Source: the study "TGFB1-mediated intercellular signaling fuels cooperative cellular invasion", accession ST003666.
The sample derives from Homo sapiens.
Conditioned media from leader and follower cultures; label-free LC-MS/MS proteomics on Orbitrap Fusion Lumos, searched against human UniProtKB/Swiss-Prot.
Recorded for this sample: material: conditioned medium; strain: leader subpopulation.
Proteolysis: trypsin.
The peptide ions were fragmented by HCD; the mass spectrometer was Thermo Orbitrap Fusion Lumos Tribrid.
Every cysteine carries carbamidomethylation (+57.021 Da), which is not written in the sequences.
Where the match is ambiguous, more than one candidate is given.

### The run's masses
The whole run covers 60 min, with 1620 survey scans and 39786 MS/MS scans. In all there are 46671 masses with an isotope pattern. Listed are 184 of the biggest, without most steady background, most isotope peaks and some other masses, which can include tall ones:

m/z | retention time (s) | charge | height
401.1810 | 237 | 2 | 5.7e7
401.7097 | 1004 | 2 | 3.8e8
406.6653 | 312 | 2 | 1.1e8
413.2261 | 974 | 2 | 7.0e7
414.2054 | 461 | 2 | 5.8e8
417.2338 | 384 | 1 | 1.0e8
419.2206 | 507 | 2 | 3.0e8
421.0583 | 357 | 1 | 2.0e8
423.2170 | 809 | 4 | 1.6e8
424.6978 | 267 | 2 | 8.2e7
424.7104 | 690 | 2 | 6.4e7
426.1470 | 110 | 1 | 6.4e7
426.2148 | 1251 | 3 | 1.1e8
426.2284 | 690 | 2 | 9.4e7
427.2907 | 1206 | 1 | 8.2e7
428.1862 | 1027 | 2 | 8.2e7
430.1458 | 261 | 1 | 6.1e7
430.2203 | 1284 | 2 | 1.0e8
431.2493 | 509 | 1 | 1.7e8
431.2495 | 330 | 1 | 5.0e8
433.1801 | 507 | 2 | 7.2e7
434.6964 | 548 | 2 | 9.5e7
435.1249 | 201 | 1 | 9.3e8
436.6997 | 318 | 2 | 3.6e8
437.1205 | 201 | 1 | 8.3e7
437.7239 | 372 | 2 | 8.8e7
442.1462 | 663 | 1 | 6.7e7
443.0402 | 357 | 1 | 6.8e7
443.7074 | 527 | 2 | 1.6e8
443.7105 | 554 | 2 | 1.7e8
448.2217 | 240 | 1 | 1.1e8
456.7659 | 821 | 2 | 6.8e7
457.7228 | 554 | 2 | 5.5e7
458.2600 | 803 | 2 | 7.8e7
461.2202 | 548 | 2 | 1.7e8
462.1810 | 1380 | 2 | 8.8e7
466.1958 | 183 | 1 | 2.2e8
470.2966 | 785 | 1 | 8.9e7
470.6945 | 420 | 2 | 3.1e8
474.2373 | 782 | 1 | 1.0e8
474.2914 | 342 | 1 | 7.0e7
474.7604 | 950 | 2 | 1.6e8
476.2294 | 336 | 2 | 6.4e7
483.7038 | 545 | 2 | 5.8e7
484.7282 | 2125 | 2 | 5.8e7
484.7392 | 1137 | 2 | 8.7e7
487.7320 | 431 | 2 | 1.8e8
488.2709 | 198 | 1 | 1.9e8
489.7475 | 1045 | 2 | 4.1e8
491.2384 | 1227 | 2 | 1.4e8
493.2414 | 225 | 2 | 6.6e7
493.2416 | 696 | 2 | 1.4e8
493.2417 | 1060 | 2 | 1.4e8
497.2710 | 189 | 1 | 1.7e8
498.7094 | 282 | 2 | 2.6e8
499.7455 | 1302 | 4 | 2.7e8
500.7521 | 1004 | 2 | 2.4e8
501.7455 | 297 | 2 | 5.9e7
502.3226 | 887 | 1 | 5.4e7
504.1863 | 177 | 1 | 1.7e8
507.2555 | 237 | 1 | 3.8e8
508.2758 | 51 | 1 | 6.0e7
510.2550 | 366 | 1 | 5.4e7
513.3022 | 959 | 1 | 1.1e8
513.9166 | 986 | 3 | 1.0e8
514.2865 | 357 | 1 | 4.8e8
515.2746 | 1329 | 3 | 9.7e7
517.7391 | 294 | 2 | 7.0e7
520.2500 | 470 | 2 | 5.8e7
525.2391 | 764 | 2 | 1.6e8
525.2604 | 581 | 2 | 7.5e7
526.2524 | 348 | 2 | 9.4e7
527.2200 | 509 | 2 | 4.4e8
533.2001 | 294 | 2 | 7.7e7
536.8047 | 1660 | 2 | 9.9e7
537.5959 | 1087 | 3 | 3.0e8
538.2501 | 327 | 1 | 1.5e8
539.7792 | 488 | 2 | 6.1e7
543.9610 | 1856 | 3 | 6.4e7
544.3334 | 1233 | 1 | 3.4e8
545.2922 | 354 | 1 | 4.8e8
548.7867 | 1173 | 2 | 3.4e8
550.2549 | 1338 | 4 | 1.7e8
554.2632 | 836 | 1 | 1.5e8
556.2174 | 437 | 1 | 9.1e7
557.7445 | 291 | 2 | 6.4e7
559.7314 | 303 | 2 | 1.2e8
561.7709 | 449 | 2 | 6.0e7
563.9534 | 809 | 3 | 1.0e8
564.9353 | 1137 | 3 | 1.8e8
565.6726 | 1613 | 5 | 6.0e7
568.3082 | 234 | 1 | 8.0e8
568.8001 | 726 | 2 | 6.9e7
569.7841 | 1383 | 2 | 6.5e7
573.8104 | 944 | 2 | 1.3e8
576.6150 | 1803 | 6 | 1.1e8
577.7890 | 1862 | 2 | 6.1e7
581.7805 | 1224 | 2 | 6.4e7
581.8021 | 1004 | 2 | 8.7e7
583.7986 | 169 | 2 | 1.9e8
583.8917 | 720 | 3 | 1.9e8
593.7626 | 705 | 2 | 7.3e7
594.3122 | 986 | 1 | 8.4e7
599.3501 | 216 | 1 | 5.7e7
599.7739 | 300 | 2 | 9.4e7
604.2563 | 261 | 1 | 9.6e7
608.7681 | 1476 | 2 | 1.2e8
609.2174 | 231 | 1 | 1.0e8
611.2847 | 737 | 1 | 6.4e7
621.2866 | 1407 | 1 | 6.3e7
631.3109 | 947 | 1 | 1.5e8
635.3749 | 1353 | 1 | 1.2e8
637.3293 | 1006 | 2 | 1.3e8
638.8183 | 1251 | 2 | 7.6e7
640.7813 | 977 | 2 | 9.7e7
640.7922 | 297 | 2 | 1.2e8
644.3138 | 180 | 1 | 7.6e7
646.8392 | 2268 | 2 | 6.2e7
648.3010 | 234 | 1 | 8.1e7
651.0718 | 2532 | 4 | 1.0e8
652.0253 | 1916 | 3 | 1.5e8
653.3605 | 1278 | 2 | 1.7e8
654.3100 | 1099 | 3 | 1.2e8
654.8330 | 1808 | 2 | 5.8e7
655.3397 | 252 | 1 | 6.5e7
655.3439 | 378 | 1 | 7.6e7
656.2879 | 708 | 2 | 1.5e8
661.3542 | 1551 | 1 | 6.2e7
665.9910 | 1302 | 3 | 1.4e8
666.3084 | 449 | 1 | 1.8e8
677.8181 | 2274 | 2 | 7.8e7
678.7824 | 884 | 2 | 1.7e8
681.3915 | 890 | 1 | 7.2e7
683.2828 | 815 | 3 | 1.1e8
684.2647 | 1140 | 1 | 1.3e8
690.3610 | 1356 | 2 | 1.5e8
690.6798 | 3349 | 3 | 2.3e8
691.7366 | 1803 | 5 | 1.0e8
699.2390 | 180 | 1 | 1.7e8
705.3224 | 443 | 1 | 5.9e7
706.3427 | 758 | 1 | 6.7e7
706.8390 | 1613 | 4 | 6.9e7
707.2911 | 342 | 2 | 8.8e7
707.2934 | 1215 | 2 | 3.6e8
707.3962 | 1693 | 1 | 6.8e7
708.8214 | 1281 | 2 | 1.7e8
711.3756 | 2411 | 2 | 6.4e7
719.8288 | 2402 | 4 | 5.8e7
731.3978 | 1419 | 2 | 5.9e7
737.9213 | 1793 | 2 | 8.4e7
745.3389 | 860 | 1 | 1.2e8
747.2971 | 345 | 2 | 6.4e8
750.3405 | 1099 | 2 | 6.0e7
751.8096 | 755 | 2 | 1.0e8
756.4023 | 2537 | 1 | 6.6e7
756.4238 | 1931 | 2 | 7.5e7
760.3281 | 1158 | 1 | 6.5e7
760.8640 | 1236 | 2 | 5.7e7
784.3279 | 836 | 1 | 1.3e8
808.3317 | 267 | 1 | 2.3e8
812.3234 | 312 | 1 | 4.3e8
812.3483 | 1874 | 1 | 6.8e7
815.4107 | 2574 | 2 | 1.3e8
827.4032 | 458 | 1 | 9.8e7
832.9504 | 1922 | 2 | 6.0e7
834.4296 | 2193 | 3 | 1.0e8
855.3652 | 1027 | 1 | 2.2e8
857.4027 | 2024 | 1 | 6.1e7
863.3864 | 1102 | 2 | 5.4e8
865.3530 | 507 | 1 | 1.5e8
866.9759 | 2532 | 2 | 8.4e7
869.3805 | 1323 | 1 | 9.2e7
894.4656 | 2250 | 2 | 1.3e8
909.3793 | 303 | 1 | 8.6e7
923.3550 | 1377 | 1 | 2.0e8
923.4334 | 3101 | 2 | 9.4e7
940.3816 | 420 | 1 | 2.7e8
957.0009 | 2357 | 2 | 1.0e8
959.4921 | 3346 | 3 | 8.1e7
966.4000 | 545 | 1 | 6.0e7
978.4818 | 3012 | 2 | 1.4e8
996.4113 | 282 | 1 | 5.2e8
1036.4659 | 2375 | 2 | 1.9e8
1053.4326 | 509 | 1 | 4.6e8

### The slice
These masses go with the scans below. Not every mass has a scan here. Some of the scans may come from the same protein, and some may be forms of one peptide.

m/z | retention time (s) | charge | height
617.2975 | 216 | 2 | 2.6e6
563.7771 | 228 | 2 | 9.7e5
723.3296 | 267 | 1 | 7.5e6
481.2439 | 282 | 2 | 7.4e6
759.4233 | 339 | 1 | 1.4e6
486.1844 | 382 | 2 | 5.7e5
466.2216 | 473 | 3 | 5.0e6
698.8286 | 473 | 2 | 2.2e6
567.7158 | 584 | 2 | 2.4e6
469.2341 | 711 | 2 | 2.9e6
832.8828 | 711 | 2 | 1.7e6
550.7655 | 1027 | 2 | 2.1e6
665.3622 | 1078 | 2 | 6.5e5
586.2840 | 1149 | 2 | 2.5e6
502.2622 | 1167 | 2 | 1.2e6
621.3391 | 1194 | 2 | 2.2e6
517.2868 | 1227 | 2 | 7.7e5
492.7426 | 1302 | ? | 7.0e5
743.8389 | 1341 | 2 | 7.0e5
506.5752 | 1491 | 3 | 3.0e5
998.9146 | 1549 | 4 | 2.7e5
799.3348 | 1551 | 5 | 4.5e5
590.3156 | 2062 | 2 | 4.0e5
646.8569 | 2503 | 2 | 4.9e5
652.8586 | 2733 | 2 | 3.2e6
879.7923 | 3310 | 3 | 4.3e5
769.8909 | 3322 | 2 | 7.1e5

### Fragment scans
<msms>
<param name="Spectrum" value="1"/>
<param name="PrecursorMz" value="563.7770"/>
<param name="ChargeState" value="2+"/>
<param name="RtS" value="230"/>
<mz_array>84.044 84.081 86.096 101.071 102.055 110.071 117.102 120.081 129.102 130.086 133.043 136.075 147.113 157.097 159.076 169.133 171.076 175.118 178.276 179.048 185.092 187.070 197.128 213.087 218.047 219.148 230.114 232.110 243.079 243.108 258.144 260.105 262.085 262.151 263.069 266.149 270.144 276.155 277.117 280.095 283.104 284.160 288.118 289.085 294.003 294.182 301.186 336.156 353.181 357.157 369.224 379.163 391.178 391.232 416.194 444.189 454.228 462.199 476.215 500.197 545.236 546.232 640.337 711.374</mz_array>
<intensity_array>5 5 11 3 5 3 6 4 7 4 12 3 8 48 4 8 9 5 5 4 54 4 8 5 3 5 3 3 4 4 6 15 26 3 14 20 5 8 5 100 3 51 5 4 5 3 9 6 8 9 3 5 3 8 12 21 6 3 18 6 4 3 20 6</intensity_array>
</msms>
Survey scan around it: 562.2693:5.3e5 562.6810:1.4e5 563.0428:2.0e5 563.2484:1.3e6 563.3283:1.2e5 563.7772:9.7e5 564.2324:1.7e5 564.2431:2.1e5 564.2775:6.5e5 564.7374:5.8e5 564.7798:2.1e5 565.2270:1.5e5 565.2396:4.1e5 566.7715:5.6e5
Interpretation: TGEQAPSSPPR
Confidence in the match: 90%
Fragment annotation: 84.044 (imm(E-H2O)), 101.071 (imm(Q)), 102.055 (imm(E)), 159.076 (b2+), 175.118 (y1+), 288.118 (b3+), 369.224 (y3+), 640.337 (y6+), 711.374 (y7+)

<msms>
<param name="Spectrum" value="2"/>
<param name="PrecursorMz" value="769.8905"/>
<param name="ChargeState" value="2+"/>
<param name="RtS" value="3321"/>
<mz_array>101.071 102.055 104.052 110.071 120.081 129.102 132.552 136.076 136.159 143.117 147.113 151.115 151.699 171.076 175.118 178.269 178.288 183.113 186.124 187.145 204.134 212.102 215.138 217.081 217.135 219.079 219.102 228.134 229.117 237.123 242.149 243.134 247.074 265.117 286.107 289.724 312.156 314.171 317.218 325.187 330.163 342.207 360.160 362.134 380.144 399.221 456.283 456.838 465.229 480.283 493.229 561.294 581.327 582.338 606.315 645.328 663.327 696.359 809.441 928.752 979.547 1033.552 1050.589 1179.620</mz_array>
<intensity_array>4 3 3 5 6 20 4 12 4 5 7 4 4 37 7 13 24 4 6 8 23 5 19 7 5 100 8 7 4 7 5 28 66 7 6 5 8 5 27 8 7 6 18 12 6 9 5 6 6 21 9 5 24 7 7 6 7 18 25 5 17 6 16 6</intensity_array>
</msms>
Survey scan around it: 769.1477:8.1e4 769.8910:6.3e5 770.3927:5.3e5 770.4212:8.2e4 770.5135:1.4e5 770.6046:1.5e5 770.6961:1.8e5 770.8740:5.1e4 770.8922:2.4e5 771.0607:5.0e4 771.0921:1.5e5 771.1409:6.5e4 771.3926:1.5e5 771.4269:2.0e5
Interpretation: DMLEAGILDTYLGK
Confidence in the match: 99%
Fragment annotation: 102.055 (imm(E)), 104.052 (imm(M)), 129.102 (y1-H2O+), 136.076 (imm(Y)), 147.113 (y1+), 186.124 (y2-H2O+), 204.134 (y2+), 215.138 (int(LE-CO)), 217.081 (int(DT)), 219.079 (a2+), 229.117 (int(LD)), 237.123 (int(TY-CO)), 242.149 (int(AGI)), 243.134 (int(LE)), 247.074 (b2+), 265.117 (int(TY)), 314.171 (int(LEA)), 317.218 (y3+), 360.160 (b3+), 362.134 (int(DTY-H2O)), 380.144 (int(DTY)), 399.221 (int(GILD)), 480.283 (y4+), 493.229 (int(LDTY)), 581.327 (y5+), 696.359 (y6+), 809.441 (y7+), 979.547 (y9+), 1033.552 (y10-NH3+), 1050.589 (y10+), 1179.620 (y11+)

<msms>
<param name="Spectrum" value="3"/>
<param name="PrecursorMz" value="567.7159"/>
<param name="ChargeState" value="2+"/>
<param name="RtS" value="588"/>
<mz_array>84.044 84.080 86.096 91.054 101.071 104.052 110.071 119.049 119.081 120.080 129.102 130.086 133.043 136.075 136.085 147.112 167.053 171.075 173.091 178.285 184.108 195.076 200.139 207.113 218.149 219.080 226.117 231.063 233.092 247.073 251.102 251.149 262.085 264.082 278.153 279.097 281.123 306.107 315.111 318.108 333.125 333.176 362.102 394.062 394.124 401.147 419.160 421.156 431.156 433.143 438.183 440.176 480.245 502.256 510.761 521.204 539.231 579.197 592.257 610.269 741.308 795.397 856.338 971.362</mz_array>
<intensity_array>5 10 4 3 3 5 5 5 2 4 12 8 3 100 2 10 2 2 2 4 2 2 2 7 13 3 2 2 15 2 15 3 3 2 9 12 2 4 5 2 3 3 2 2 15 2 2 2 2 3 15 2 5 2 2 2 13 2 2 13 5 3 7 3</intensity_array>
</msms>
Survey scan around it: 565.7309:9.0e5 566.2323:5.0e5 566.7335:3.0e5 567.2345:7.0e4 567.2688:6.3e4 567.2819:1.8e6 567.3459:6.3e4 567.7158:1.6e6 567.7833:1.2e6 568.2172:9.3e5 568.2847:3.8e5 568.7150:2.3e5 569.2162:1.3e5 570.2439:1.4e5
Interpretation: YDDMATCMK
Confidence in the match: 99%
Fragment annotation: 84.080 (imm(K-NH3)), 104.052 (imm(M)), 129.102 (y1-H2O+), 130.086 (y1-NH3+), 133.043 (imm(C(cam))), 136.075 (imm(Y)), 147.112 (y1+), 173.091 (int(AT)), 219.080 (int(DM-CO)), 231.063 (int(DD)), 247.073 (int(DM)), 251.102 (a2+), 262.085 (int(TC)), 278.153 (y2+), 279.097 (b2+), 315.111 (int(ATC-H2O)), 333.125 (int(ATC)), 362.102 (int(DDM)), 394.124 (b3+), 419.160 (int(DMAT)), 421.156 (y3-NH3+), 438.183 (y3+), 539.231 (y4+), 592.257 (y5-H2O+), 610.269 (y5+), 741.308 (y6+), 856.338 (y7+), 971.362 (y8+)

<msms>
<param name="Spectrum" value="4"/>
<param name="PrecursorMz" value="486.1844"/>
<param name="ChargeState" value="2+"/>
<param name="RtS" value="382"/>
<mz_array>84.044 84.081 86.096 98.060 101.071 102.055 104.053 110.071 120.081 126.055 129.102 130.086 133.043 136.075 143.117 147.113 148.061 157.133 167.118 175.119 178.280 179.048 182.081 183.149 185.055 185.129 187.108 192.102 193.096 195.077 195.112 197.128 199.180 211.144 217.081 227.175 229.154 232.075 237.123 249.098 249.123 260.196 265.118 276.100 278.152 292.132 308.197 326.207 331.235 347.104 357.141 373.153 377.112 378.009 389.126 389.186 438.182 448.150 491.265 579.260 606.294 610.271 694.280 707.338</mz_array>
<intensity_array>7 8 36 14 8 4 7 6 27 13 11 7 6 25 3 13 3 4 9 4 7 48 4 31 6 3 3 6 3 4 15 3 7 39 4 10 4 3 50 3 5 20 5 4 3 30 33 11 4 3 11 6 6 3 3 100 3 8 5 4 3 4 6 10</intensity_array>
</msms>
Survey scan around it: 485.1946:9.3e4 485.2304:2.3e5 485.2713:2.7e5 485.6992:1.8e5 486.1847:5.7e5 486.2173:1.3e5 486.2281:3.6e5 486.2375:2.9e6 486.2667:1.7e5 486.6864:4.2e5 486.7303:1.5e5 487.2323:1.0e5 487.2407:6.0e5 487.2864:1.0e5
Relative to scan 3, the neutral mass is about 163.06 Da lighter. The peaks in common include scan 3's y1+, y2+, y3+ and y5+.
Interpretation: DDMATCMK
Confidence in the match: 65%
Fragment annotation: 84.081 (imm(K-NH3)), 104.053 (imm(M)), 129.102 (y1-H2O+), 130.086 (y1-NH3+), 133.043 (imm(C(cam))), 147.113 (y1+), 278.152 (y2+), 438.182 (y3+), 610.271 (y5+)

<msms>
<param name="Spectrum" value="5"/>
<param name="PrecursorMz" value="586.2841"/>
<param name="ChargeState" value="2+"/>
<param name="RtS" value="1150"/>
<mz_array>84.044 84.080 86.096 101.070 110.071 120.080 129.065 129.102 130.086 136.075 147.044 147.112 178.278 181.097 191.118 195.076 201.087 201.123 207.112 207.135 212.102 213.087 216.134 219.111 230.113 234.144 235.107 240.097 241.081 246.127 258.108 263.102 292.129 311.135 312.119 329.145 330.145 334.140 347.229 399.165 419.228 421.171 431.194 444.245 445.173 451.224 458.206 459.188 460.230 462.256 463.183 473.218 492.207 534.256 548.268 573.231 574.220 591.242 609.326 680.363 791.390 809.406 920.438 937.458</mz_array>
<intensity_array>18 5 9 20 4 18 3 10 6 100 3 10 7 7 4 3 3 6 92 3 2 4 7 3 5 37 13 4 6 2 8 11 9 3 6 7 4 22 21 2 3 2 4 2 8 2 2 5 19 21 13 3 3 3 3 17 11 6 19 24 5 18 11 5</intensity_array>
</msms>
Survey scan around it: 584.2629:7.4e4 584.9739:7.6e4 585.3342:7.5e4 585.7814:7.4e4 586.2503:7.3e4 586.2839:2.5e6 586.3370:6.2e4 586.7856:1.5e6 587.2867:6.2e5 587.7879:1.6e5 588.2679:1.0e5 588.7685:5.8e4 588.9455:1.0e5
Interpretation: AYQEAFDISK
Confidence in the match: 99%
Fragment annotation: 84.044 (imm(E-H2O)), 84.080 (imm(K-NH3)), 86.096 (imm(L/I)), 101.070 (imm(Q)), 120.080 (imm(F)), 129.102 (y1-H2O+), 130.086 (y1-NH3+), 136.075 (imm(Y)), 147.112 (y1+), 191.118 (int(AF-CO)), 201.087 (int(EA)), 201.123 (int(IS)), 207.112 (a2+), 216.134 (y2-H2O+), 219.111 (int(AF)), 230.113 (int(QE-CO)), 234.144 (y2+), 235.107 (b2+), 240.097 (int(QE-H2O)), 258.108 (int(QE)), 263.102 (int(FD)), 292.129 (int(YQ)), 311.135 (int(QEA-H2O)), 329.145 (int(QEA)), 334.140 (int(AFD)), 347.229 (y3+), 421.171 (int(YQE)), 444.245 (y4-H2O+), 460.230 (y8-H2O++), 462.256 (y4+), 463.183 (int(EAFD)), 492.207 (b4+), 609.326 (y5+), 680.363 (y6+), 791.390 (y7-H2O+), 809.406 (y7+), 920.438 (y8-NH3+), 937.458 (y8+)

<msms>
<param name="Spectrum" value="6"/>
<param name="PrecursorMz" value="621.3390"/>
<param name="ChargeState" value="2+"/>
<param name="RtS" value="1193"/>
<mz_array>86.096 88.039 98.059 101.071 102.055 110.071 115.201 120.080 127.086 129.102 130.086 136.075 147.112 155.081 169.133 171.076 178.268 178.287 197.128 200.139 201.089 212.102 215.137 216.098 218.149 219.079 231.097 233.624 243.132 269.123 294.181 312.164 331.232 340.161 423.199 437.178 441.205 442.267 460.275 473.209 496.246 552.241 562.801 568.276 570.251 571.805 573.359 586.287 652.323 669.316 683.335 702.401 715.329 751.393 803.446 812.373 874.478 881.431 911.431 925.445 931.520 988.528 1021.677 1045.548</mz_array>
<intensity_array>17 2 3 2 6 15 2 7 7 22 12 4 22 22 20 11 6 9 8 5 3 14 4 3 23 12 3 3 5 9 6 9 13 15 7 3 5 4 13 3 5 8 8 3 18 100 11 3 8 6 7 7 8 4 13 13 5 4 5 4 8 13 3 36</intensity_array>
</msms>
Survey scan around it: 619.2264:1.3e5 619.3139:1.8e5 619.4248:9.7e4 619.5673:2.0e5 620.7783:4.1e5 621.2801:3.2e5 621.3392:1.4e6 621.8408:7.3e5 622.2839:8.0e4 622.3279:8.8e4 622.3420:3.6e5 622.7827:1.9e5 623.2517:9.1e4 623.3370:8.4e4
Interpretation: VPGGGATEIELAK
Confidence in the match: 99%
Fragment annotation: 86.096 (imm(L/I)), 102.055 (imm(E)), 127.086 (int(PG-CO)), 129.102 (y1-H2O+), 130.086 (y1-NH3+), 147.112 (y1+), 155.081 (int(PG)), 169.133 (a2+), 197.128 (b2+), 200.139 (y2-H2O+), 212.102 (int(PGG)), 215.137 (int(EI-CO)), 218.149 (y2+), 231.097 (int(TE)), 243.132 (int(EI)), 269.123 (int(PGGG)), 331.232 (y3+), 340.161 (int(PGGGA)), 441.205 (int(PGGGAT)), 442.267 (y4-H2O+), 460.275 (y4+), 562.801 (y12-H2O++), 571.805 (y12++), 573.359 (y5+), 669.316 (b8+), 702.401 (y6+), 803.446 (y7+), 874.478 (y8+), 988.528 (y10+), 1045.548 (y11+)

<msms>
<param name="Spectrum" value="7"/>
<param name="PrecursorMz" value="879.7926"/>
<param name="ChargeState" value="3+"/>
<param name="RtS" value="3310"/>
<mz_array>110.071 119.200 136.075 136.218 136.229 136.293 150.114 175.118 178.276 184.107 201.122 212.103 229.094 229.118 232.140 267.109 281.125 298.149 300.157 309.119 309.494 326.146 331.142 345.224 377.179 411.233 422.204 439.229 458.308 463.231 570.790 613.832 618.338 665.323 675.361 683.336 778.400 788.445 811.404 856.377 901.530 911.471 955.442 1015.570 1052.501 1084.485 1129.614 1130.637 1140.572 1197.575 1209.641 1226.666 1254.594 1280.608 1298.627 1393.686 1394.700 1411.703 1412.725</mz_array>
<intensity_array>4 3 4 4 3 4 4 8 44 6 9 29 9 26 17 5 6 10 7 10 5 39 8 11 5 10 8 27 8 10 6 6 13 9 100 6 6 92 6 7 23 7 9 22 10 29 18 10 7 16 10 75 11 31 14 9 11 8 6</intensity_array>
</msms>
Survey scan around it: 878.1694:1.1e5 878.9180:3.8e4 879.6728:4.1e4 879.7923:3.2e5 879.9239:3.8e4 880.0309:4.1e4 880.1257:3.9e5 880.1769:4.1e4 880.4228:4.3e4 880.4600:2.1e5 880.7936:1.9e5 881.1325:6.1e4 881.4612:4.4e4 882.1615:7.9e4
Interpretation: LDASTQTTHELTIPNNLIGCIIGR
Confidence in the match: 99%
Fragment annotation: 110.071 (imm(H)), 175.118 (y1+), 184.107 (int(PN-CO)), 201.122 (a2+), 212.103 (int(PN)), 229.094 (int(NN)), 229.118 (b2+), 232.140 (y2+), 267.109 (int(HE)), 300.157 (b3+), 326.146 (int(PNN)), 331.142 (int(IGC)), 345.224 (y3+), 439.229 (int(IPNN)), 458.308 (y4+), 613.832 (y11++), 618.338 (y5+), 675.361 (y6+), 788.445 (y7+), 901.530 (y8+), 955.442 (b9+), 1015.570 (y9+), 1084.485 (b10+), 1129.614 (y10+), 1197.575 (b11+), 1209.641 (y11-NH3+), 1226.666 (y11+), 1280.608 (b12-H2O+), 1298.627 (b12+), 1393.686 (b13-H2O+), 1394.700 (b13-H2O+ 13C), 1411.703 (b13+)

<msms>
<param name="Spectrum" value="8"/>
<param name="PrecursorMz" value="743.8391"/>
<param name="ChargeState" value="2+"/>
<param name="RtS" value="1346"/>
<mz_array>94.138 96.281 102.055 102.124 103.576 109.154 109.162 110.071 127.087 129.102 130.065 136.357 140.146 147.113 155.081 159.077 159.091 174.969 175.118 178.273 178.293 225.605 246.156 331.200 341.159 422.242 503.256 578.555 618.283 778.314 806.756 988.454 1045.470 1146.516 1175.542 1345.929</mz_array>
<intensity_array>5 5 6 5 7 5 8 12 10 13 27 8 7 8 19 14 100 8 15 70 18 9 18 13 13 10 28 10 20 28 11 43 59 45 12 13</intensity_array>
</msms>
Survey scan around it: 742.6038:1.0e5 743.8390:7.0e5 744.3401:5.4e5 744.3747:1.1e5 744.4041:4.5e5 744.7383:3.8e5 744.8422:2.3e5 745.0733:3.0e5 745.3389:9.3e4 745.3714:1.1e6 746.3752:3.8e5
Interpretation: PGWTGPLCDQEAR
Confidence in the match: 99%
Fragment annotation: 102.055 (imm(E)), 127.087 (a2+), 155.081 (b2+), 159.077 (int(TG)), 159.091 (imm(W)), 175.118 (y1+), 246.156 (y2+), 341.159 (b3+), 503.256 (y4+), 618.283 (y5+), 778.314 (y6+), 988.454 (y8+), 1045.470 (y9+), 1146.516 (y10+)

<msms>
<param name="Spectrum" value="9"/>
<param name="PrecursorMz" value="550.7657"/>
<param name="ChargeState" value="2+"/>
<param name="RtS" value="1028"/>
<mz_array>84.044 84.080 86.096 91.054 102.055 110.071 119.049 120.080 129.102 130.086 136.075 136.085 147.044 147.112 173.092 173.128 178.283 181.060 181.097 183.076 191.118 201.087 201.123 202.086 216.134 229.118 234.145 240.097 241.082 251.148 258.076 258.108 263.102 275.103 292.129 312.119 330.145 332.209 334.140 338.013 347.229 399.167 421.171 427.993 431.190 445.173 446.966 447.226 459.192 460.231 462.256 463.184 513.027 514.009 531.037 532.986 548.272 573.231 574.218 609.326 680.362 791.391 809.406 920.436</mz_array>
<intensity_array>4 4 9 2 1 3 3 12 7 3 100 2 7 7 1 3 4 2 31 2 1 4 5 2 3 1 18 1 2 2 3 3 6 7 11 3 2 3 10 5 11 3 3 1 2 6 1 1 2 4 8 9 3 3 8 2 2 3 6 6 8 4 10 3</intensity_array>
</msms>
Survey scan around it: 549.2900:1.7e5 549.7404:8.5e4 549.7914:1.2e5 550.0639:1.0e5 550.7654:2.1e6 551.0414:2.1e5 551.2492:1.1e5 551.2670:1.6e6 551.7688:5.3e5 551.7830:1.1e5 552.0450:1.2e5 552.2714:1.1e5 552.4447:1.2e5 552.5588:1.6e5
Relative to scan 5, the neutral mass is about 71.04 Da lighter. The peaks in common include scan 5's y1+, y2+, y3+, y4+, y5+, y6+ and y7+. Shifted by that mass: scan 5's b4+ to 421.171 (b3+ here).
Interpretation: YQEAFDISK
Confidence in the match: 99%
Fragment annotation: 84.044 (imm(E-H2O)), 84.080 (imm(K-NH3)), 86.096 (imm(L/I)), 102.055 (imm(E)), 120.080 (imm(F)), 129.102 (y1-H2O+), 130.086 (y1-NH3+), 136.075 (imm(Y)), 147.112 (y1+), 173.092 (int(EA-CO)), 173.128 (int(IS-CO)), 183.076 (int(EA-H2O)), 201.087 (int(EA)), 201.123 (int(IS)), 216.134 (y2-H2O+), 229.118 (int(DI)), 234.145 (y2+), 240.097 (int(QE-H2O)), 258.108 (int(QE)), 263.102 (int(FD)), 275.103 (b2-NH3+), 292.129 (b2+), 334.140 (int(AFD)), 347.229 (y3+), 421.171 (b3+), 447.226 (int(AFDI)), 460.231 (y8-H2O++), 462.256 (y4+), 463.184 (int(EAFD)), 609.326 (y5+), 680.362 (y6+), 791.391 (y7-H2O+), 809.406 (y7+), 920.436 (y8-NH3+)

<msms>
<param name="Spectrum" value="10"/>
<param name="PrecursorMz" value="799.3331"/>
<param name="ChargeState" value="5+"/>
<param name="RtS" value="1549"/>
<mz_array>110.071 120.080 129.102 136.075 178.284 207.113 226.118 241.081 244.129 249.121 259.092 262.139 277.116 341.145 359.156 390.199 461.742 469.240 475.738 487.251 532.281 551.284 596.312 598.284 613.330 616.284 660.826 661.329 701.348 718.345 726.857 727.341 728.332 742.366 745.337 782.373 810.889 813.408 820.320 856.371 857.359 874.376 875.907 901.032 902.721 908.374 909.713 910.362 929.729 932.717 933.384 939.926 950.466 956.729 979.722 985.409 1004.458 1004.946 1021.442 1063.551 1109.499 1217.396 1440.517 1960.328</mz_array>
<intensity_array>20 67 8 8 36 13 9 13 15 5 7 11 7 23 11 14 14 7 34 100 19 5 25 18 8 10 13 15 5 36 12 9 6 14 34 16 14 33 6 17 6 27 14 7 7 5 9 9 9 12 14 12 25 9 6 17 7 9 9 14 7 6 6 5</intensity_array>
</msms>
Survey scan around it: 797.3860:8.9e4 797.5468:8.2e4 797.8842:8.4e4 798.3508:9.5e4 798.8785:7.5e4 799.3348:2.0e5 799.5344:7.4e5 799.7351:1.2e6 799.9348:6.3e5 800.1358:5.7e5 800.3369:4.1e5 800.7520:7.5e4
Interpretation: LLRDDEAHLQEDQGEEECFHDCSASFEEEPGADK
Confidence in the match: 99%
Fragment annotation: 110.071 (imm(H)), 120.080 (imm(F)), 129.102 (y1-H2O+), 226.118 (int(PGA)), 241.081 (int(EE-H2O)), 244.129 (y5++), 249.121 (int(FE-CO)), 259.092 (int(EE)), 262.139 (y2+), 277.116 (int(FE)), 341.145 (int(PGAD)), 390.199 (y4+), 469.240 (y5-H2O+), 475.738 (b8++), 487.251 (y5+), 532.281 (b9++), 596.312 (b10++), 598.284 (y6-H2O+), 613.330 (b5+), 616.284 (y6+), 660.826 (b11++), 661.329 (b11++ 13C), 718.345 (b12++), 742.366 (b6+), 745.337 (y7+), 782.373 (b13++), 810.889 (b14++), 813.408 (b7+), 856.371 (b21+++), 857.359 (y8-NH3+), 874.376 (y8+), 909.713 (b22+++), 939.926 (b16++), 950.466 (b8+), 1004.458 (b17++), 1021.442 (y9+), 1063.551 (b9+)

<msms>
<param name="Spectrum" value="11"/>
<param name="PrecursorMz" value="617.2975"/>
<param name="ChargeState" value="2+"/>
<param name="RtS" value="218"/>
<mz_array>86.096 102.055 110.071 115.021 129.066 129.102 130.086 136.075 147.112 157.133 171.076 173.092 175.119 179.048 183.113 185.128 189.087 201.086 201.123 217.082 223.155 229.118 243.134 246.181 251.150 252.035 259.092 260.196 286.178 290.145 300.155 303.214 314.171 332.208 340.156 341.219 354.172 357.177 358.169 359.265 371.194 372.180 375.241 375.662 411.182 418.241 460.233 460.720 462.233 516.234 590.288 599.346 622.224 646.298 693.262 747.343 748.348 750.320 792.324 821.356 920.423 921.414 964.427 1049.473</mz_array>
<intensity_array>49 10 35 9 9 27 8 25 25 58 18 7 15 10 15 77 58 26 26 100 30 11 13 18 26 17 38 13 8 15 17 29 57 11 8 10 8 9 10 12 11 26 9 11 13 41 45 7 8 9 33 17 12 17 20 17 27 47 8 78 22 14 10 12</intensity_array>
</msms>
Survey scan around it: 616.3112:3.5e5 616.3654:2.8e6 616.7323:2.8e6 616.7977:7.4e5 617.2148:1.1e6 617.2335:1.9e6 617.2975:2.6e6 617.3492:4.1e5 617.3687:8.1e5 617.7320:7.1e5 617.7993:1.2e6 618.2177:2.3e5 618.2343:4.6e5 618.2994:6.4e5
Interpretation: LAEVACGDDRK
Confidence in the match: 99%
Fragment annotation: 86.096 (imm(L/I)), 102.055 (imm(E)), 129.102 (y1-H2O+), 130.086 (y1-NH3+), 147.112 (y1+), 157.133 (a2+), 185.128 (b2+), 286.178 (a3+), 300.155 (int(AEV)), 303.214 (y2+), 314.171 (b3+), 371.194 (int(AEVA)), 375.662 (y6++), 411.182 (y7++), 418.241 (y3+), 460.720 (y8++), 590.288 (y5+), 750.320 (y6+), 821.356 (y7+), 920.423 (y8+), 1049.473 (y9+)

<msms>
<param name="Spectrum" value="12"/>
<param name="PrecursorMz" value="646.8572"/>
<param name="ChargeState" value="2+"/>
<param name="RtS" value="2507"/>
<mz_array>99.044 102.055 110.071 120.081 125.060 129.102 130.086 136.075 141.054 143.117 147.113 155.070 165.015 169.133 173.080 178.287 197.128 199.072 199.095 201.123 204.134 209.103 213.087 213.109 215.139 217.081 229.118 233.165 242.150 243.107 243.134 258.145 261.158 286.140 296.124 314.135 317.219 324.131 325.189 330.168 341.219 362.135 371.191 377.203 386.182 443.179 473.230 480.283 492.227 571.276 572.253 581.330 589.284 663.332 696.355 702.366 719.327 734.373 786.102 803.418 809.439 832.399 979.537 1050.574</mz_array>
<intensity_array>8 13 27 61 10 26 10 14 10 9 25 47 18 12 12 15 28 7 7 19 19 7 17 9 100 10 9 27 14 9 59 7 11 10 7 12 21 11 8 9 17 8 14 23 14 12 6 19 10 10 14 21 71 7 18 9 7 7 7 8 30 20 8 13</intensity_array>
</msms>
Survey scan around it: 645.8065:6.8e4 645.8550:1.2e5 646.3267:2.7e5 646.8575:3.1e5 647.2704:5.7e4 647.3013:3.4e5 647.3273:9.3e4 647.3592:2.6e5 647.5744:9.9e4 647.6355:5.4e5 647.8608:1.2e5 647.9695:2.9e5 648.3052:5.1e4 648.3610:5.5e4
Compared with scan 2, this peptide measures about 246.07 Da lighter. The peaks in common include scan 2's y2+, y3+, y4+, y5+, y6+, y7+, y9+ and y10+.
Interpretation: LEAGILDTYLGK
Confidence in the match: 99%
Fragment annotation: 102.055 (imm(E)), 129.102 (y1-H2O+), 130.086 (y1-NH3+), 136.075 (imm(Y)), 147.113 (y1+), 204.134 (y2+), 215.139 (a2+), 242.150 (int(AGI)), 243.134 (b2+), 317.219 (y3+), 330.168 (int(LDT)), 371.191 (b4+), 480.283 (y4+), 581.330 (y5+), 696.355 (y6+), 809.439 (y7+), 979.537 (y9+), 1050.574 (y10+)

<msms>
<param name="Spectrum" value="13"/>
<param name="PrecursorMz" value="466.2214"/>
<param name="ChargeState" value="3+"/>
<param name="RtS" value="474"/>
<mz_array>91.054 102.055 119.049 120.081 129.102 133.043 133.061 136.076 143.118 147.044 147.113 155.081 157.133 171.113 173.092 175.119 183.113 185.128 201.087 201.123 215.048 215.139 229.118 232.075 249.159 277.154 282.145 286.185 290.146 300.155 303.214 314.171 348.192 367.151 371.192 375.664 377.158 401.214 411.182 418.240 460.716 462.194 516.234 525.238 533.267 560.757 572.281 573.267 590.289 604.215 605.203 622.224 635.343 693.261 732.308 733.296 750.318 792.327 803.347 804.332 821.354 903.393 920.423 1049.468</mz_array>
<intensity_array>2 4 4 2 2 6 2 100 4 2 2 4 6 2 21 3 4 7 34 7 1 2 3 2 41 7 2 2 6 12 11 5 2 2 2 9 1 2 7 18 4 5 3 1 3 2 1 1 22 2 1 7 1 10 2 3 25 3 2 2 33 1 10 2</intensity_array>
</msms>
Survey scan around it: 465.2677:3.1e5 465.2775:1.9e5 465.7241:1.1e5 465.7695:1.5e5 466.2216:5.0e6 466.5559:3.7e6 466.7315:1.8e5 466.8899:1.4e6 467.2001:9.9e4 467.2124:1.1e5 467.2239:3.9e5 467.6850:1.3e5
Compared with scan 11, this peptide measures about 163.06 Da heavier. The peaks in common include that scan's y5+, y6+, y6++, y7+, y7++, y8+, y8++ and y9+. Moved by the same mass: scan 11's b2+ to 348.192 (b3+ here).
Interpretation: YLAEVACGDDRK
Confidence in the match: 99%
Fragment annotation: 102.055 (imm(E)), 129.102 (y1-H2O+), 133.043 (imm(C(cam))), 136.076 (imm(Y)), 143.118 (int(VA-CO)), 147.113 (y1+), 157.133 (int(LA-CO)), 171.113 (int(VA)), 173.092 (int(AE-CO)), 185.128 (int(LA)), 201.087 (int(AE)), 201.123 (int(EV-CO)), 229.118 (int(EV)), 232.075 (int(AC)), 249.159 (a2+), 277.154 (b2+), 282.145 (int(AEV-H2O)), 286.185 (y2-NH3+), 300.155 (int(AEV)), 303.214 (y2+), 314.171 (int(LAE)), 348.192 (b3+), 367.151 (y6-NH3++), 371.192 (int(AEVA)), 375.664 (y6++), 401.214 (y3-NH3+), 411.182 (y7++), 418.240 (y3+), 460.716 (y8++), 525.238 (y9++), 533.267 (y4+), 560.757 (y10++), 572.281 (y5-H2O+), 573.267 (y5-NH3+), 590.289 (y5+), 732.308 (y6-H2O+), 733.296 (y6-NH3+), 750.318 (y6+), 803.347 (y7-H2O+), 804.332 (y7-NH3+), 821.354 (y7+), 903.393 (y8-NH3+), 920.423 (y8+), 1049.468 (y9+)

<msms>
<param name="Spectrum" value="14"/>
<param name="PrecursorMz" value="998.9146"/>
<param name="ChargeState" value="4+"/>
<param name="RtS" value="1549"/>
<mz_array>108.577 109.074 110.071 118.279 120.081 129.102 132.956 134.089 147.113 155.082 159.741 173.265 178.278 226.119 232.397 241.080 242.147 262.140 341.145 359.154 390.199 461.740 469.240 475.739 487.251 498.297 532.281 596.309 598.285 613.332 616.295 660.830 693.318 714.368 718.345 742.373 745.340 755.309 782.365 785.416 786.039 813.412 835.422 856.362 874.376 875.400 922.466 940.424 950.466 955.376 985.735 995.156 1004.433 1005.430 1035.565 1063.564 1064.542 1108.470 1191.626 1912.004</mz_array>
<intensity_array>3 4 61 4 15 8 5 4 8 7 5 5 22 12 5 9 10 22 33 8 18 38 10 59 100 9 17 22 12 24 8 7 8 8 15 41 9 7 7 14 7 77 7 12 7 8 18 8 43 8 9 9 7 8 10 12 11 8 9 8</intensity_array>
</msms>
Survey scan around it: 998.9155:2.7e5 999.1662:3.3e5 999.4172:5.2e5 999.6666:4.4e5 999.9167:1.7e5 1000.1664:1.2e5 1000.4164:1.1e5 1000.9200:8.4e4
Same neutral mass as scan 10, at another charge and at about the same time. Shared peaks include scan 10's b13++, b21+++, y2+, y4+, y5+, y6+, y7+ and y8+.
Interpretation: LLRDDEAHLQEDQGEEECFHDCSASFEEEPGADK
Confidence in the match: 99%
Fragment annotation: 110.071 (imm(H)), 120.081 (imm(F)), 129.102 (y1-H2O+), 147.113 (y1+), 155.082 (int(PG)), 226.119 (int(PGA)), 262.140 (y2+), 341.145 (int(PGAD)), 390.199 (y4+), 469.240 (y5-H2O+), 475.739 (b8++), 487.251 (y5+), 498.297 (b4+), 532.281 (b9++), 596.309 (b10++), 598.285 (y6-H2O+), 613.332 (b5+), 616.295 (y6+), 660.830 (b11++), 718.345 (b12++), 742.373 (b6+), 745.340 (y7+), 782.365 (b13++), 785.416 (a7+), 813.412 (b7+), 856.362 (b21+++), 874.376 (y8+), 875.400 (b15++), 950.466 (b8+), 1035.565 (a9+), 1063.564 (b9+), 1108.470 (y10+), 1191.626 (b10+)

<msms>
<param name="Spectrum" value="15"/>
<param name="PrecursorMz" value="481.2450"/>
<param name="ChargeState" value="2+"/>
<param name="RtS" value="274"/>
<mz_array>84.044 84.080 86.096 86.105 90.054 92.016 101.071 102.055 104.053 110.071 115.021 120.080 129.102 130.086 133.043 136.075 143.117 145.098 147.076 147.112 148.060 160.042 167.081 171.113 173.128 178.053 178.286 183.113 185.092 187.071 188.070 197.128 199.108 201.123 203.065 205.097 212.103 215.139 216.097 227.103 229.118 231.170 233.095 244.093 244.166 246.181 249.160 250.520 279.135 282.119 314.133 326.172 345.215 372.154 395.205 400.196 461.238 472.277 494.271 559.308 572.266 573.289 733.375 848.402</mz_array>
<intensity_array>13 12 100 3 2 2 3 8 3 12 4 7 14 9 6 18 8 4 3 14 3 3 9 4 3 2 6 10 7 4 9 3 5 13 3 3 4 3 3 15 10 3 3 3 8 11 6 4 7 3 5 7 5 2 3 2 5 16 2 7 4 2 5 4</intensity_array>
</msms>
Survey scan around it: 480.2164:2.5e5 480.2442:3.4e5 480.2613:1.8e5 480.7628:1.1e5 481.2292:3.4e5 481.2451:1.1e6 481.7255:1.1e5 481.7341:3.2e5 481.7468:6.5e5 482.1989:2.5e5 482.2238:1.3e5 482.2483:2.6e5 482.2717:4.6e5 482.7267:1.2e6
Interpretation: IDSSSPEVK
Confidence in the match: 99%
Fragment annotation: 84.044 (imm(E-H2O)), 84.080 (imm(K-NH3)), 86.096 (imm(L/I)), 102.055 (imm(E)), 129.102 (y1-H2O+), 130.086 (y1-NH3+), 147.112 (y1+), 201.123 (a2+), 229.118 (b2+), 246.181 (y2+), 314.133 (int(SPE)), 326.172 (int(PEV)), 472.277 (y4+), 559.308 (y5+), 733.375 (y7+), 848.402 (y8+)

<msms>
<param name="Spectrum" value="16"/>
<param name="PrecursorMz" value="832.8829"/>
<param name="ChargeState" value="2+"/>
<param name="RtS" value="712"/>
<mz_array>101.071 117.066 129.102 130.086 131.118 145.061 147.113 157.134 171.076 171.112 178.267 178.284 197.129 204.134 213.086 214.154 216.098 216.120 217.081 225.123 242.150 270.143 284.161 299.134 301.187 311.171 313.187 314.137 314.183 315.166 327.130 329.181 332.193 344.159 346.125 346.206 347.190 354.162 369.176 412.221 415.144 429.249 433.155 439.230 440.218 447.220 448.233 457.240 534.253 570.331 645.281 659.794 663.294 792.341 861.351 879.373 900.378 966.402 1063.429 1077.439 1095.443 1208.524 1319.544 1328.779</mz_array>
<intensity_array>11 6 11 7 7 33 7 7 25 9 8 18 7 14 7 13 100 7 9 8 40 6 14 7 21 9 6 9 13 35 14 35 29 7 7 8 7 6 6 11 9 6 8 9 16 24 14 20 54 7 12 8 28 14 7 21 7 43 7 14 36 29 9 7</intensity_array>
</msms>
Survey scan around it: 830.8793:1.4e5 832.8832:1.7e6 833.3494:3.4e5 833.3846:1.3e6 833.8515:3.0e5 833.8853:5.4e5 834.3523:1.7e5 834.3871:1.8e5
Interpretation: SGALQIESSEESDQGK
Confidence in the match: 99%
Fragment annotation: 101.071 (imm(Q)), 117.066 (a2+), 129.102 (y1-H2O+), 130.086 (y1-NH3+), 145.061 (b2+), 147.113 (y1+), 204.134 (y2+), 214.154 (int(LQ-CO)), 216.098 (b3+), 217.081 (int(ES)), 242.150 (int(LQ)), 301.187 (a4+), 311.171 (b4-H2O+), 313.187 (int(ALQ)), 314.183 (y3-H2O+), 315.166 (y3-NH3+), 329.181 (b4+), 332.193 (y3+), 346.125 (int(SEE)), 429.249 (a5+), 433.155 (int(ESSE)), 439.230 (b5-H2O+), 440.218 (b5-NH3+), 447.220 (y4+), 457.240 (b5+), 534.253 (y5+), 645.281 (y6-H2O+), 659.794 (y12-H2O++), 663.294 (y6+), 792.341 (y7+), 861.351 (y8-H2O+), 879.373 (y8+), 966.402 (y9+), 1077.439 (y10-H2O+), 1095.443 (y10+), 1208.524 (y11+)

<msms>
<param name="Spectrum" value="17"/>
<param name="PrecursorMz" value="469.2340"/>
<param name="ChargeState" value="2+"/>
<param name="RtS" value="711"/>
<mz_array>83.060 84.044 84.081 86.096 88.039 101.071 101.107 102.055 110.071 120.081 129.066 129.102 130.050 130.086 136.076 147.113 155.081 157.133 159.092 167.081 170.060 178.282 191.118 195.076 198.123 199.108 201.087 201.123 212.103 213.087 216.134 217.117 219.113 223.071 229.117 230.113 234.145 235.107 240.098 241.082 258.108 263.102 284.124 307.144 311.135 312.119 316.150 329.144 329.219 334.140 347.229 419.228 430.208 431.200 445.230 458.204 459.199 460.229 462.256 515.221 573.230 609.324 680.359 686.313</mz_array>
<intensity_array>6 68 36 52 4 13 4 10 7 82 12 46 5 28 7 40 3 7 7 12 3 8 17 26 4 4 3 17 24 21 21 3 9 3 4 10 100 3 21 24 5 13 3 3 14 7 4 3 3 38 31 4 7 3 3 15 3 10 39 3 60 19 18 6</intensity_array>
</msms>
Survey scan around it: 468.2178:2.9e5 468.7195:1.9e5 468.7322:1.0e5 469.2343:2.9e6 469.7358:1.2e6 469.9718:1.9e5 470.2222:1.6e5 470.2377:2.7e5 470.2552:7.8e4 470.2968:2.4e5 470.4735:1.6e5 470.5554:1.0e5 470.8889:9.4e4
Against scan 9, the neutral mass is about 163.06 Da lighter. Recurring here: scan 9's y1+, y2+, y3+, y4+, y5+ and y6+. Moved by the same mass: that scan's b3+ to 258.108 (b2+ here).
Interpretation: QEAFDISK
Confidence in the match: 99%
Fragment annotation: 84.044 (imm(E-H2O)), 84.081 (imm(K-NH3)), 86.096 (imm(L/I)), 88.039 (imm(D)), 101.071 (a1+), 101.107 (imm(K)), 102.055 (imm(E)), 120.081 (imm(F)), 129.102 (y1-H2O+), 130.086 (y1-NH3+), 147.113 (y1+), 191.118 (int(AF-CO)), 201.087 (int(EA)), 201.123 (int(IS)), 216.134 (y2-H2O+), 217.117 (y2-NH3+), 219.113 (int(AF)), 229.117 (int(DI)), 230.113 (a2+), 234.145 (y2+), 235.107 (int(FD-CO)), 240.098 (b2-H2O+), 241.082 (b2-NH3+), 258.108 (b2+), 263.102 (int(FD)), 311.135 (b3-H2O+), 312.119 (b3-NH3+), 316.150 (int(DIS)), 329.144 (b3+), 329.219 (y3-H2O+), 334.140 (int(AFD)), 347.229 (y3+), 445.230 (y4-NH3+), 458.204 (b4-H2O+), 460.229 (precursor-H2O++), 462.256 (y4+), 573.230 (b5-H2O+), 609.324 (y5+), 680.359 (y6+), 686.313 (b6-H2O+)

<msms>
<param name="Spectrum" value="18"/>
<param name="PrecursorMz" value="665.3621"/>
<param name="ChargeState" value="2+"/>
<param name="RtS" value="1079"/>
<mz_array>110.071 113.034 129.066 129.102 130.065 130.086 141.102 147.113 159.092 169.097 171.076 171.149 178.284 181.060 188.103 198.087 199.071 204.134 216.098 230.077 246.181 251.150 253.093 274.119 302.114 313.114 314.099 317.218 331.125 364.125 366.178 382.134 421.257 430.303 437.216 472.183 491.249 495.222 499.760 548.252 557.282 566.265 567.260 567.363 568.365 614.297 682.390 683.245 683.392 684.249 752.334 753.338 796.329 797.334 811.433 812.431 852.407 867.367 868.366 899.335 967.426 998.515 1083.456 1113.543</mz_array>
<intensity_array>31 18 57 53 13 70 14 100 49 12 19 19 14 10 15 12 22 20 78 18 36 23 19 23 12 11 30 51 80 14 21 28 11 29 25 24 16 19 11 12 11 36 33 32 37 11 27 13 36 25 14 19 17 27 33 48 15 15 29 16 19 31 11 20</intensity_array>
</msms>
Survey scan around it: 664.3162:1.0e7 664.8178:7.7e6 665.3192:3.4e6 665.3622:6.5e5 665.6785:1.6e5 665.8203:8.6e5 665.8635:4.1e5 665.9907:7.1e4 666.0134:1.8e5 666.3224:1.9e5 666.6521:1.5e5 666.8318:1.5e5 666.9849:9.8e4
Interpretation: VVPATQCGSLIGK
Confidence in the match: 55%
Fragment annotation: 129.102 (y1-H2O+), 130.086 (y1-NH3+), 147.113 (y1+), 171.149 (a2+), 204.134 (y2+), 317.218 (y3+), 430.303 (y4+), 557.282 (y11-H2O++)

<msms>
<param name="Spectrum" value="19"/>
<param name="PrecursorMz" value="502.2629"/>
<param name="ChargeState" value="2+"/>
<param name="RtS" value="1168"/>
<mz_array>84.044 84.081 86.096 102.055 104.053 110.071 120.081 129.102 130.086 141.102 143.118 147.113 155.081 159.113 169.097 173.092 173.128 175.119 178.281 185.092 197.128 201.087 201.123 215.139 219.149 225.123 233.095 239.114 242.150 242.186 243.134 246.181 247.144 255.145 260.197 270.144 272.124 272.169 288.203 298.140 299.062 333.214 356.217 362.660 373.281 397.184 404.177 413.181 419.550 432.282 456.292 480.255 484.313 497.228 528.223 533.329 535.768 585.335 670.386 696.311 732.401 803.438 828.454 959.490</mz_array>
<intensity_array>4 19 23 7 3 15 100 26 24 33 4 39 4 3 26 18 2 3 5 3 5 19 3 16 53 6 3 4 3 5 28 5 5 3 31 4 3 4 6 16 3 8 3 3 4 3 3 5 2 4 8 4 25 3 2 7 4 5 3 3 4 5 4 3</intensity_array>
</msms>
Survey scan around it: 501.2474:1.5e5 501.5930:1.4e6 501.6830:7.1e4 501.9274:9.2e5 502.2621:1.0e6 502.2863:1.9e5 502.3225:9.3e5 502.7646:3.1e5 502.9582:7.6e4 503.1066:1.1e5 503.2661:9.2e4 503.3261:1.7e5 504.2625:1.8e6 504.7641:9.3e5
Interpretation: AEAFEAIPR
Confidence in the match: 85%
Fragment annotation: 84.044 (imm(E-H2O)), 86.096 (imm(L/I)), 102.055 (imm(E)), 120.081 (imm(F)), 173.092 (a2+), 175.119 (y1+), 201.087 (b2+), 255.145 (y2-NH3+), 272.124 (b3+), 272.169 (y2+), 456.292 (y4+), 585.335 (y5+), 732.401 (y6+), 803.438 (y7+)

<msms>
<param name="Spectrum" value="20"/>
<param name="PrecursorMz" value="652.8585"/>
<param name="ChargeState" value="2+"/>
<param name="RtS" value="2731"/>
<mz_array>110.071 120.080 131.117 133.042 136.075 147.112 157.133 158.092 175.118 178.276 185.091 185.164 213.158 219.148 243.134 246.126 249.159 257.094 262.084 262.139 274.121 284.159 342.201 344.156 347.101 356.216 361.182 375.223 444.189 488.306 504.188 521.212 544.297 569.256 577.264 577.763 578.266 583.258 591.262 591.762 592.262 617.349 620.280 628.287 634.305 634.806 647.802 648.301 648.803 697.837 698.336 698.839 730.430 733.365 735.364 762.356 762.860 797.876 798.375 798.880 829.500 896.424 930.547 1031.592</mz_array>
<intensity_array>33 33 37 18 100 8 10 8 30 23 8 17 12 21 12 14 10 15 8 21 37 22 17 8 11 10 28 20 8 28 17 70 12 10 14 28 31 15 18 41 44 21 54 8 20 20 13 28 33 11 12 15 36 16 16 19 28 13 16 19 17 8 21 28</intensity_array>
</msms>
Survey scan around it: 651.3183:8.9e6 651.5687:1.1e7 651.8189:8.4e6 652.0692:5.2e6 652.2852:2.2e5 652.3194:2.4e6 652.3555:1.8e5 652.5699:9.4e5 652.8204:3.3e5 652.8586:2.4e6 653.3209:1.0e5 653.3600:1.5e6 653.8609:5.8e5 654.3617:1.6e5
Interpretation: ICTTVLELLDK
Confidence in the match: 99%
Fragment annotation: 133.042 (imm(C(cam))), 147.112 (y1+), 246.126 (a2+), 262.139 (y2+), 274.121 (b2+), 375.223 (y3+), 488.306 (y4+), 617.349 (y5+), 730.430 (y6+), 829.500 (y7+), 930.547 (y8+), 1031.592 (y9+)

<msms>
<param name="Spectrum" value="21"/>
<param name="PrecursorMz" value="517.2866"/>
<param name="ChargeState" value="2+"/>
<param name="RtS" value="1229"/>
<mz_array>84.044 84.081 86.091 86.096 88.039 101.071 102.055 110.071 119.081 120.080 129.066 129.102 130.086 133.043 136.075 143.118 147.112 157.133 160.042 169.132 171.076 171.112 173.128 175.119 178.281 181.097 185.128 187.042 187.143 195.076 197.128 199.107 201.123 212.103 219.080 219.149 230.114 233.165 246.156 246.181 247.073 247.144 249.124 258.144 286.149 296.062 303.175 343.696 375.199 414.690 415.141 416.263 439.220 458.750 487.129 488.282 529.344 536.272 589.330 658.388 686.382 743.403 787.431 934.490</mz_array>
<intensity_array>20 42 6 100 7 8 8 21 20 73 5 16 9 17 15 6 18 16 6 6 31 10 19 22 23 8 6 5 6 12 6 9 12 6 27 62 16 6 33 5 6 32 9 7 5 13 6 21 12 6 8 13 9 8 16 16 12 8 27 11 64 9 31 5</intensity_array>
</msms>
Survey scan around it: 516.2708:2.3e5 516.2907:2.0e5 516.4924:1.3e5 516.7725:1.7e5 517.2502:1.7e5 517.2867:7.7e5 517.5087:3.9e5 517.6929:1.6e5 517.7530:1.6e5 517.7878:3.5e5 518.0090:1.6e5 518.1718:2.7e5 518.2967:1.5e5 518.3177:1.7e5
Interpretation: VFTPTIEAR
Confidence in the match: 99%
Fragment annotation: 84.044 (imm(E-H2O)), 86.096 (imm(L/I)), 102.055 (imm(E)), 120.080 (imm(F)), 171.112 (int(TP-CO)), 175.119 (y1+), 181.097 (int(TP-H2O)), 199.107 (int(TP)), 219.149 (a2+), 246.156 (y2+), 247.144 (b2+), 249.124 (int(FT)), 343.696 (y6++), 375.199 (y3+), 458.750 (y8-H2O++), 488.282 (y4+), 589.330 (y5+), 686.382 (y6+), 787.431 (y7+), 934.490 (y8+)

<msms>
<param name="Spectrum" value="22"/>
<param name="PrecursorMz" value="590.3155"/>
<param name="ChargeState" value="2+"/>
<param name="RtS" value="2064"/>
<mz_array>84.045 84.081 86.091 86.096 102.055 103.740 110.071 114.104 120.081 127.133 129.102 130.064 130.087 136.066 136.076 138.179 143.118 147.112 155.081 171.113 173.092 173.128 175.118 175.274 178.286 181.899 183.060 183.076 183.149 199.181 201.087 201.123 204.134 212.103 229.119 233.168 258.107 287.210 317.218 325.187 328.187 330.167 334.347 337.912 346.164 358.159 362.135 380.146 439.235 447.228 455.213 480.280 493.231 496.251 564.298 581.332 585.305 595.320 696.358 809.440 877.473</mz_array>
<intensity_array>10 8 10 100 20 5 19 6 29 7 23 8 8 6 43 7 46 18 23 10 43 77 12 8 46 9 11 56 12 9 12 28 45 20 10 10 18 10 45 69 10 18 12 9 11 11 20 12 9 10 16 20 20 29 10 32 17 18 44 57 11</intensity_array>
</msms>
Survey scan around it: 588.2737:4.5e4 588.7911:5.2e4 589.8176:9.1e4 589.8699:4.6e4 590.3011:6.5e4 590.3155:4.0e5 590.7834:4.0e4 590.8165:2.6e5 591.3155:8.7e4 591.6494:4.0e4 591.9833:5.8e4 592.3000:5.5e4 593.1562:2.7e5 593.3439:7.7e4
Relative to scan 12, this peptide measures about 113.08 Da lighter. Shared peaks include scan 12's y1+, y2+, y3+, y4+, y5+, y6+ and y7+. Shifted by that mass: that scan's b4+ to 258.107 (b3+ here).
Interpretation: EAGILDTYLGK
Confidence in the match: 99%
Fragment annotation: 84.045 (imm(E-H2O)), 84.081 (imm(K-NH3)), 86.096 (imm(L/I)), 102.055 (a1+), 129.102 (y1-H2O+), 130.087 (y1-NH3+), 136.076 (imm(Y)), 143.118 (int(GI-CO)), 147.112 (y1+), 171.113 (int(GI)), 173.092 (a2+), 183.076 (b2-H2O+), 201.087 (b2+), 201.123 (int(LD-CO)), 204.134 (y2+), 229.119 (int(LD)), 258.107 (b3+), 317.218 (y3+), 330.167 (int(LDT)), 362.135 (int(DTY-H2O)), 380.146 (int(DTY)), 480.280 (y4+), 493.231 (int(LDTY)), 564.298 (y5-NH3+), 581.332 (y5+), 696.358 (y6+), 809.440 (y7+)

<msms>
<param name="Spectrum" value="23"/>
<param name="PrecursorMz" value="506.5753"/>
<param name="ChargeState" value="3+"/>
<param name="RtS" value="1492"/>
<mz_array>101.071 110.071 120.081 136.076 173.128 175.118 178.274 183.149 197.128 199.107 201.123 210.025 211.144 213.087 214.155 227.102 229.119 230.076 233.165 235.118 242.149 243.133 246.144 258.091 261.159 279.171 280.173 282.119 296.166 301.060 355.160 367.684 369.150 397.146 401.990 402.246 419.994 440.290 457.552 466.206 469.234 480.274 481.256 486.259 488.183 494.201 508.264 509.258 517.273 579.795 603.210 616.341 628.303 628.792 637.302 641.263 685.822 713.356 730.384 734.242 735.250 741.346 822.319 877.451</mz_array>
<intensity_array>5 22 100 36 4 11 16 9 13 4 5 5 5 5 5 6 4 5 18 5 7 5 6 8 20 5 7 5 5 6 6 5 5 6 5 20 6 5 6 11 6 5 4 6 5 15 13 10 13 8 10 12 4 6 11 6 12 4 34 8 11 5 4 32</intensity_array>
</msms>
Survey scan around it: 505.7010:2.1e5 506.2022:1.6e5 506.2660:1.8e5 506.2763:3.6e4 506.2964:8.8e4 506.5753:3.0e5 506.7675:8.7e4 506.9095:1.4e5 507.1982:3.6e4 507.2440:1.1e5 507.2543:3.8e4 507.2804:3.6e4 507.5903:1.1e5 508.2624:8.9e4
Interpretation: FPDSGHFNVDNIR
Confidence in the match: 99%
Fragment annotation: 110.071 (imm(H)), 120.081 (imm(F)), 175.118 (y1+), 213.087 (int(PD)), 230.076 (int(DN)), 282.119 (int(SGH)), 397.146 (int(DSGH)), 402.246 (y3+), 457.552 (y12+++), 494.201 (int(PDSGH)), 517.273 (y4+), 579.795 (y10++), 616.341 (y5+), 628.303 (y11-H2O++), 628.792 (y11-NH3++), 637.302 (y11++), 641.263 (b6+), 685.822 (y12++), 713.356 (y6-NH3+), 730.384 (y6+), 877.451 (y7+)

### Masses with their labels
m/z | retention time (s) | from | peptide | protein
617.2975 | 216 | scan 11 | LAEVACGDDRK | YWHAQ
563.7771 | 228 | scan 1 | TGEQAPSSPPR | PTPRF
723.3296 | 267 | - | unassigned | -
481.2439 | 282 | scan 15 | IDSSSPEVK | PCBP1
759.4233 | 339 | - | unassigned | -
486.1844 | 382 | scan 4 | DDMATCMK (uncertain) | YWHAQ, if the peptide is right
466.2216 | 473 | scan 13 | YLAEVACGDDRK | YWHAQ
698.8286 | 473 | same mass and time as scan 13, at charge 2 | YLAEVACGDDRK | YWHAQ
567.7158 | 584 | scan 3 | YDDMATCMK | YWHAQ
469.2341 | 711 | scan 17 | QEAFDISK | YWHAQ
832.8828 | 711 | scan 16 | SGALQIESSEESDQGK | PTPRF
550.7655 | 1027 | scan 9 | YQEAFDISK | YWHAQ
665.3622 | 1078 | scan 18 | VVPATQCGSLIGK (uncertain) | PCBP1, if the peptide is right
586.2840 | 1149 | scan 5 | AYQEAFDISK | YWHAQ
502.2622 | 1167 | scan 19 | AEAFEAIPR | CCT8
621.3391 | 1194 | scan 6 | VPGGGATEIELAK | CCT8
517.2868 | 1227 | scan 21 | VFTPTIEAR | PTPRF
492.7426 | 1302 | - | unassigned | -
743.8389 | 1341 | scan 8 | PGWTGPLCDQEAR | SLIT3
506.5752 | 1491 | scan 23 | FPDSGHFNVDNIR | CCT8
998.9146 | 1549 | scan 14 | LLRDDEAHLQEDQGEEECFHDCSASFEEEPGADK | TTC1
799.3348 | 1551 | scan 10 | LLRDDEAHLQEDQGEEECFHDCSASFEEEPGADK | TTC1
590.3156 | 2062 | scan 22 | EAGILDTYLGK | CCT8
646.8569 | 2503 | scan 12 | LEAGILDTYLGK | CCT8
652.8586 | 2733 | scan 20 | ICTTVLELLDK | YWHAQ
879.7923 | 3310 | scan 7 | LDASTQTTHELTIPNNLIGCIIGR | PCBP1
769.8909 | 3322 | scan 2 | DMLEAGILDTYLGK | CCT8

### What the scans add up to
- Scans 1, 16 and 21: 3 peptides of Receptor-type tyrosine-protein phosphatase F (PTPRF, P10586). These scans cover residues 189-204, 408-418 and 592-600 of its 1907 residues.
- Scans 2, 6, 12, 19, 22 and 23: 6 peptides of T-complex protein 1 subunit theta (CCT8, P50990). These scans cover residues 191-203, 409-421, 442-450 and 491-504 of its 548 residues.
- Scans 3, 5, 9, 11, 13, 17 and 20: 7 peptides of 14-3-3 protein theta (YWHAQ, P27348). These scans cover residues 19-27, 93-103, 128-139 and 148-157 of its 245 residues. Scan 4 may belong here too.
- Scans 7 and 15: 2 peptides of Poly(rC)-binding protein 1 (PCBP1, Q15365). These scans cover residues 260-268 and 274-297 of its 356 residues. Scan 18 may belong here too.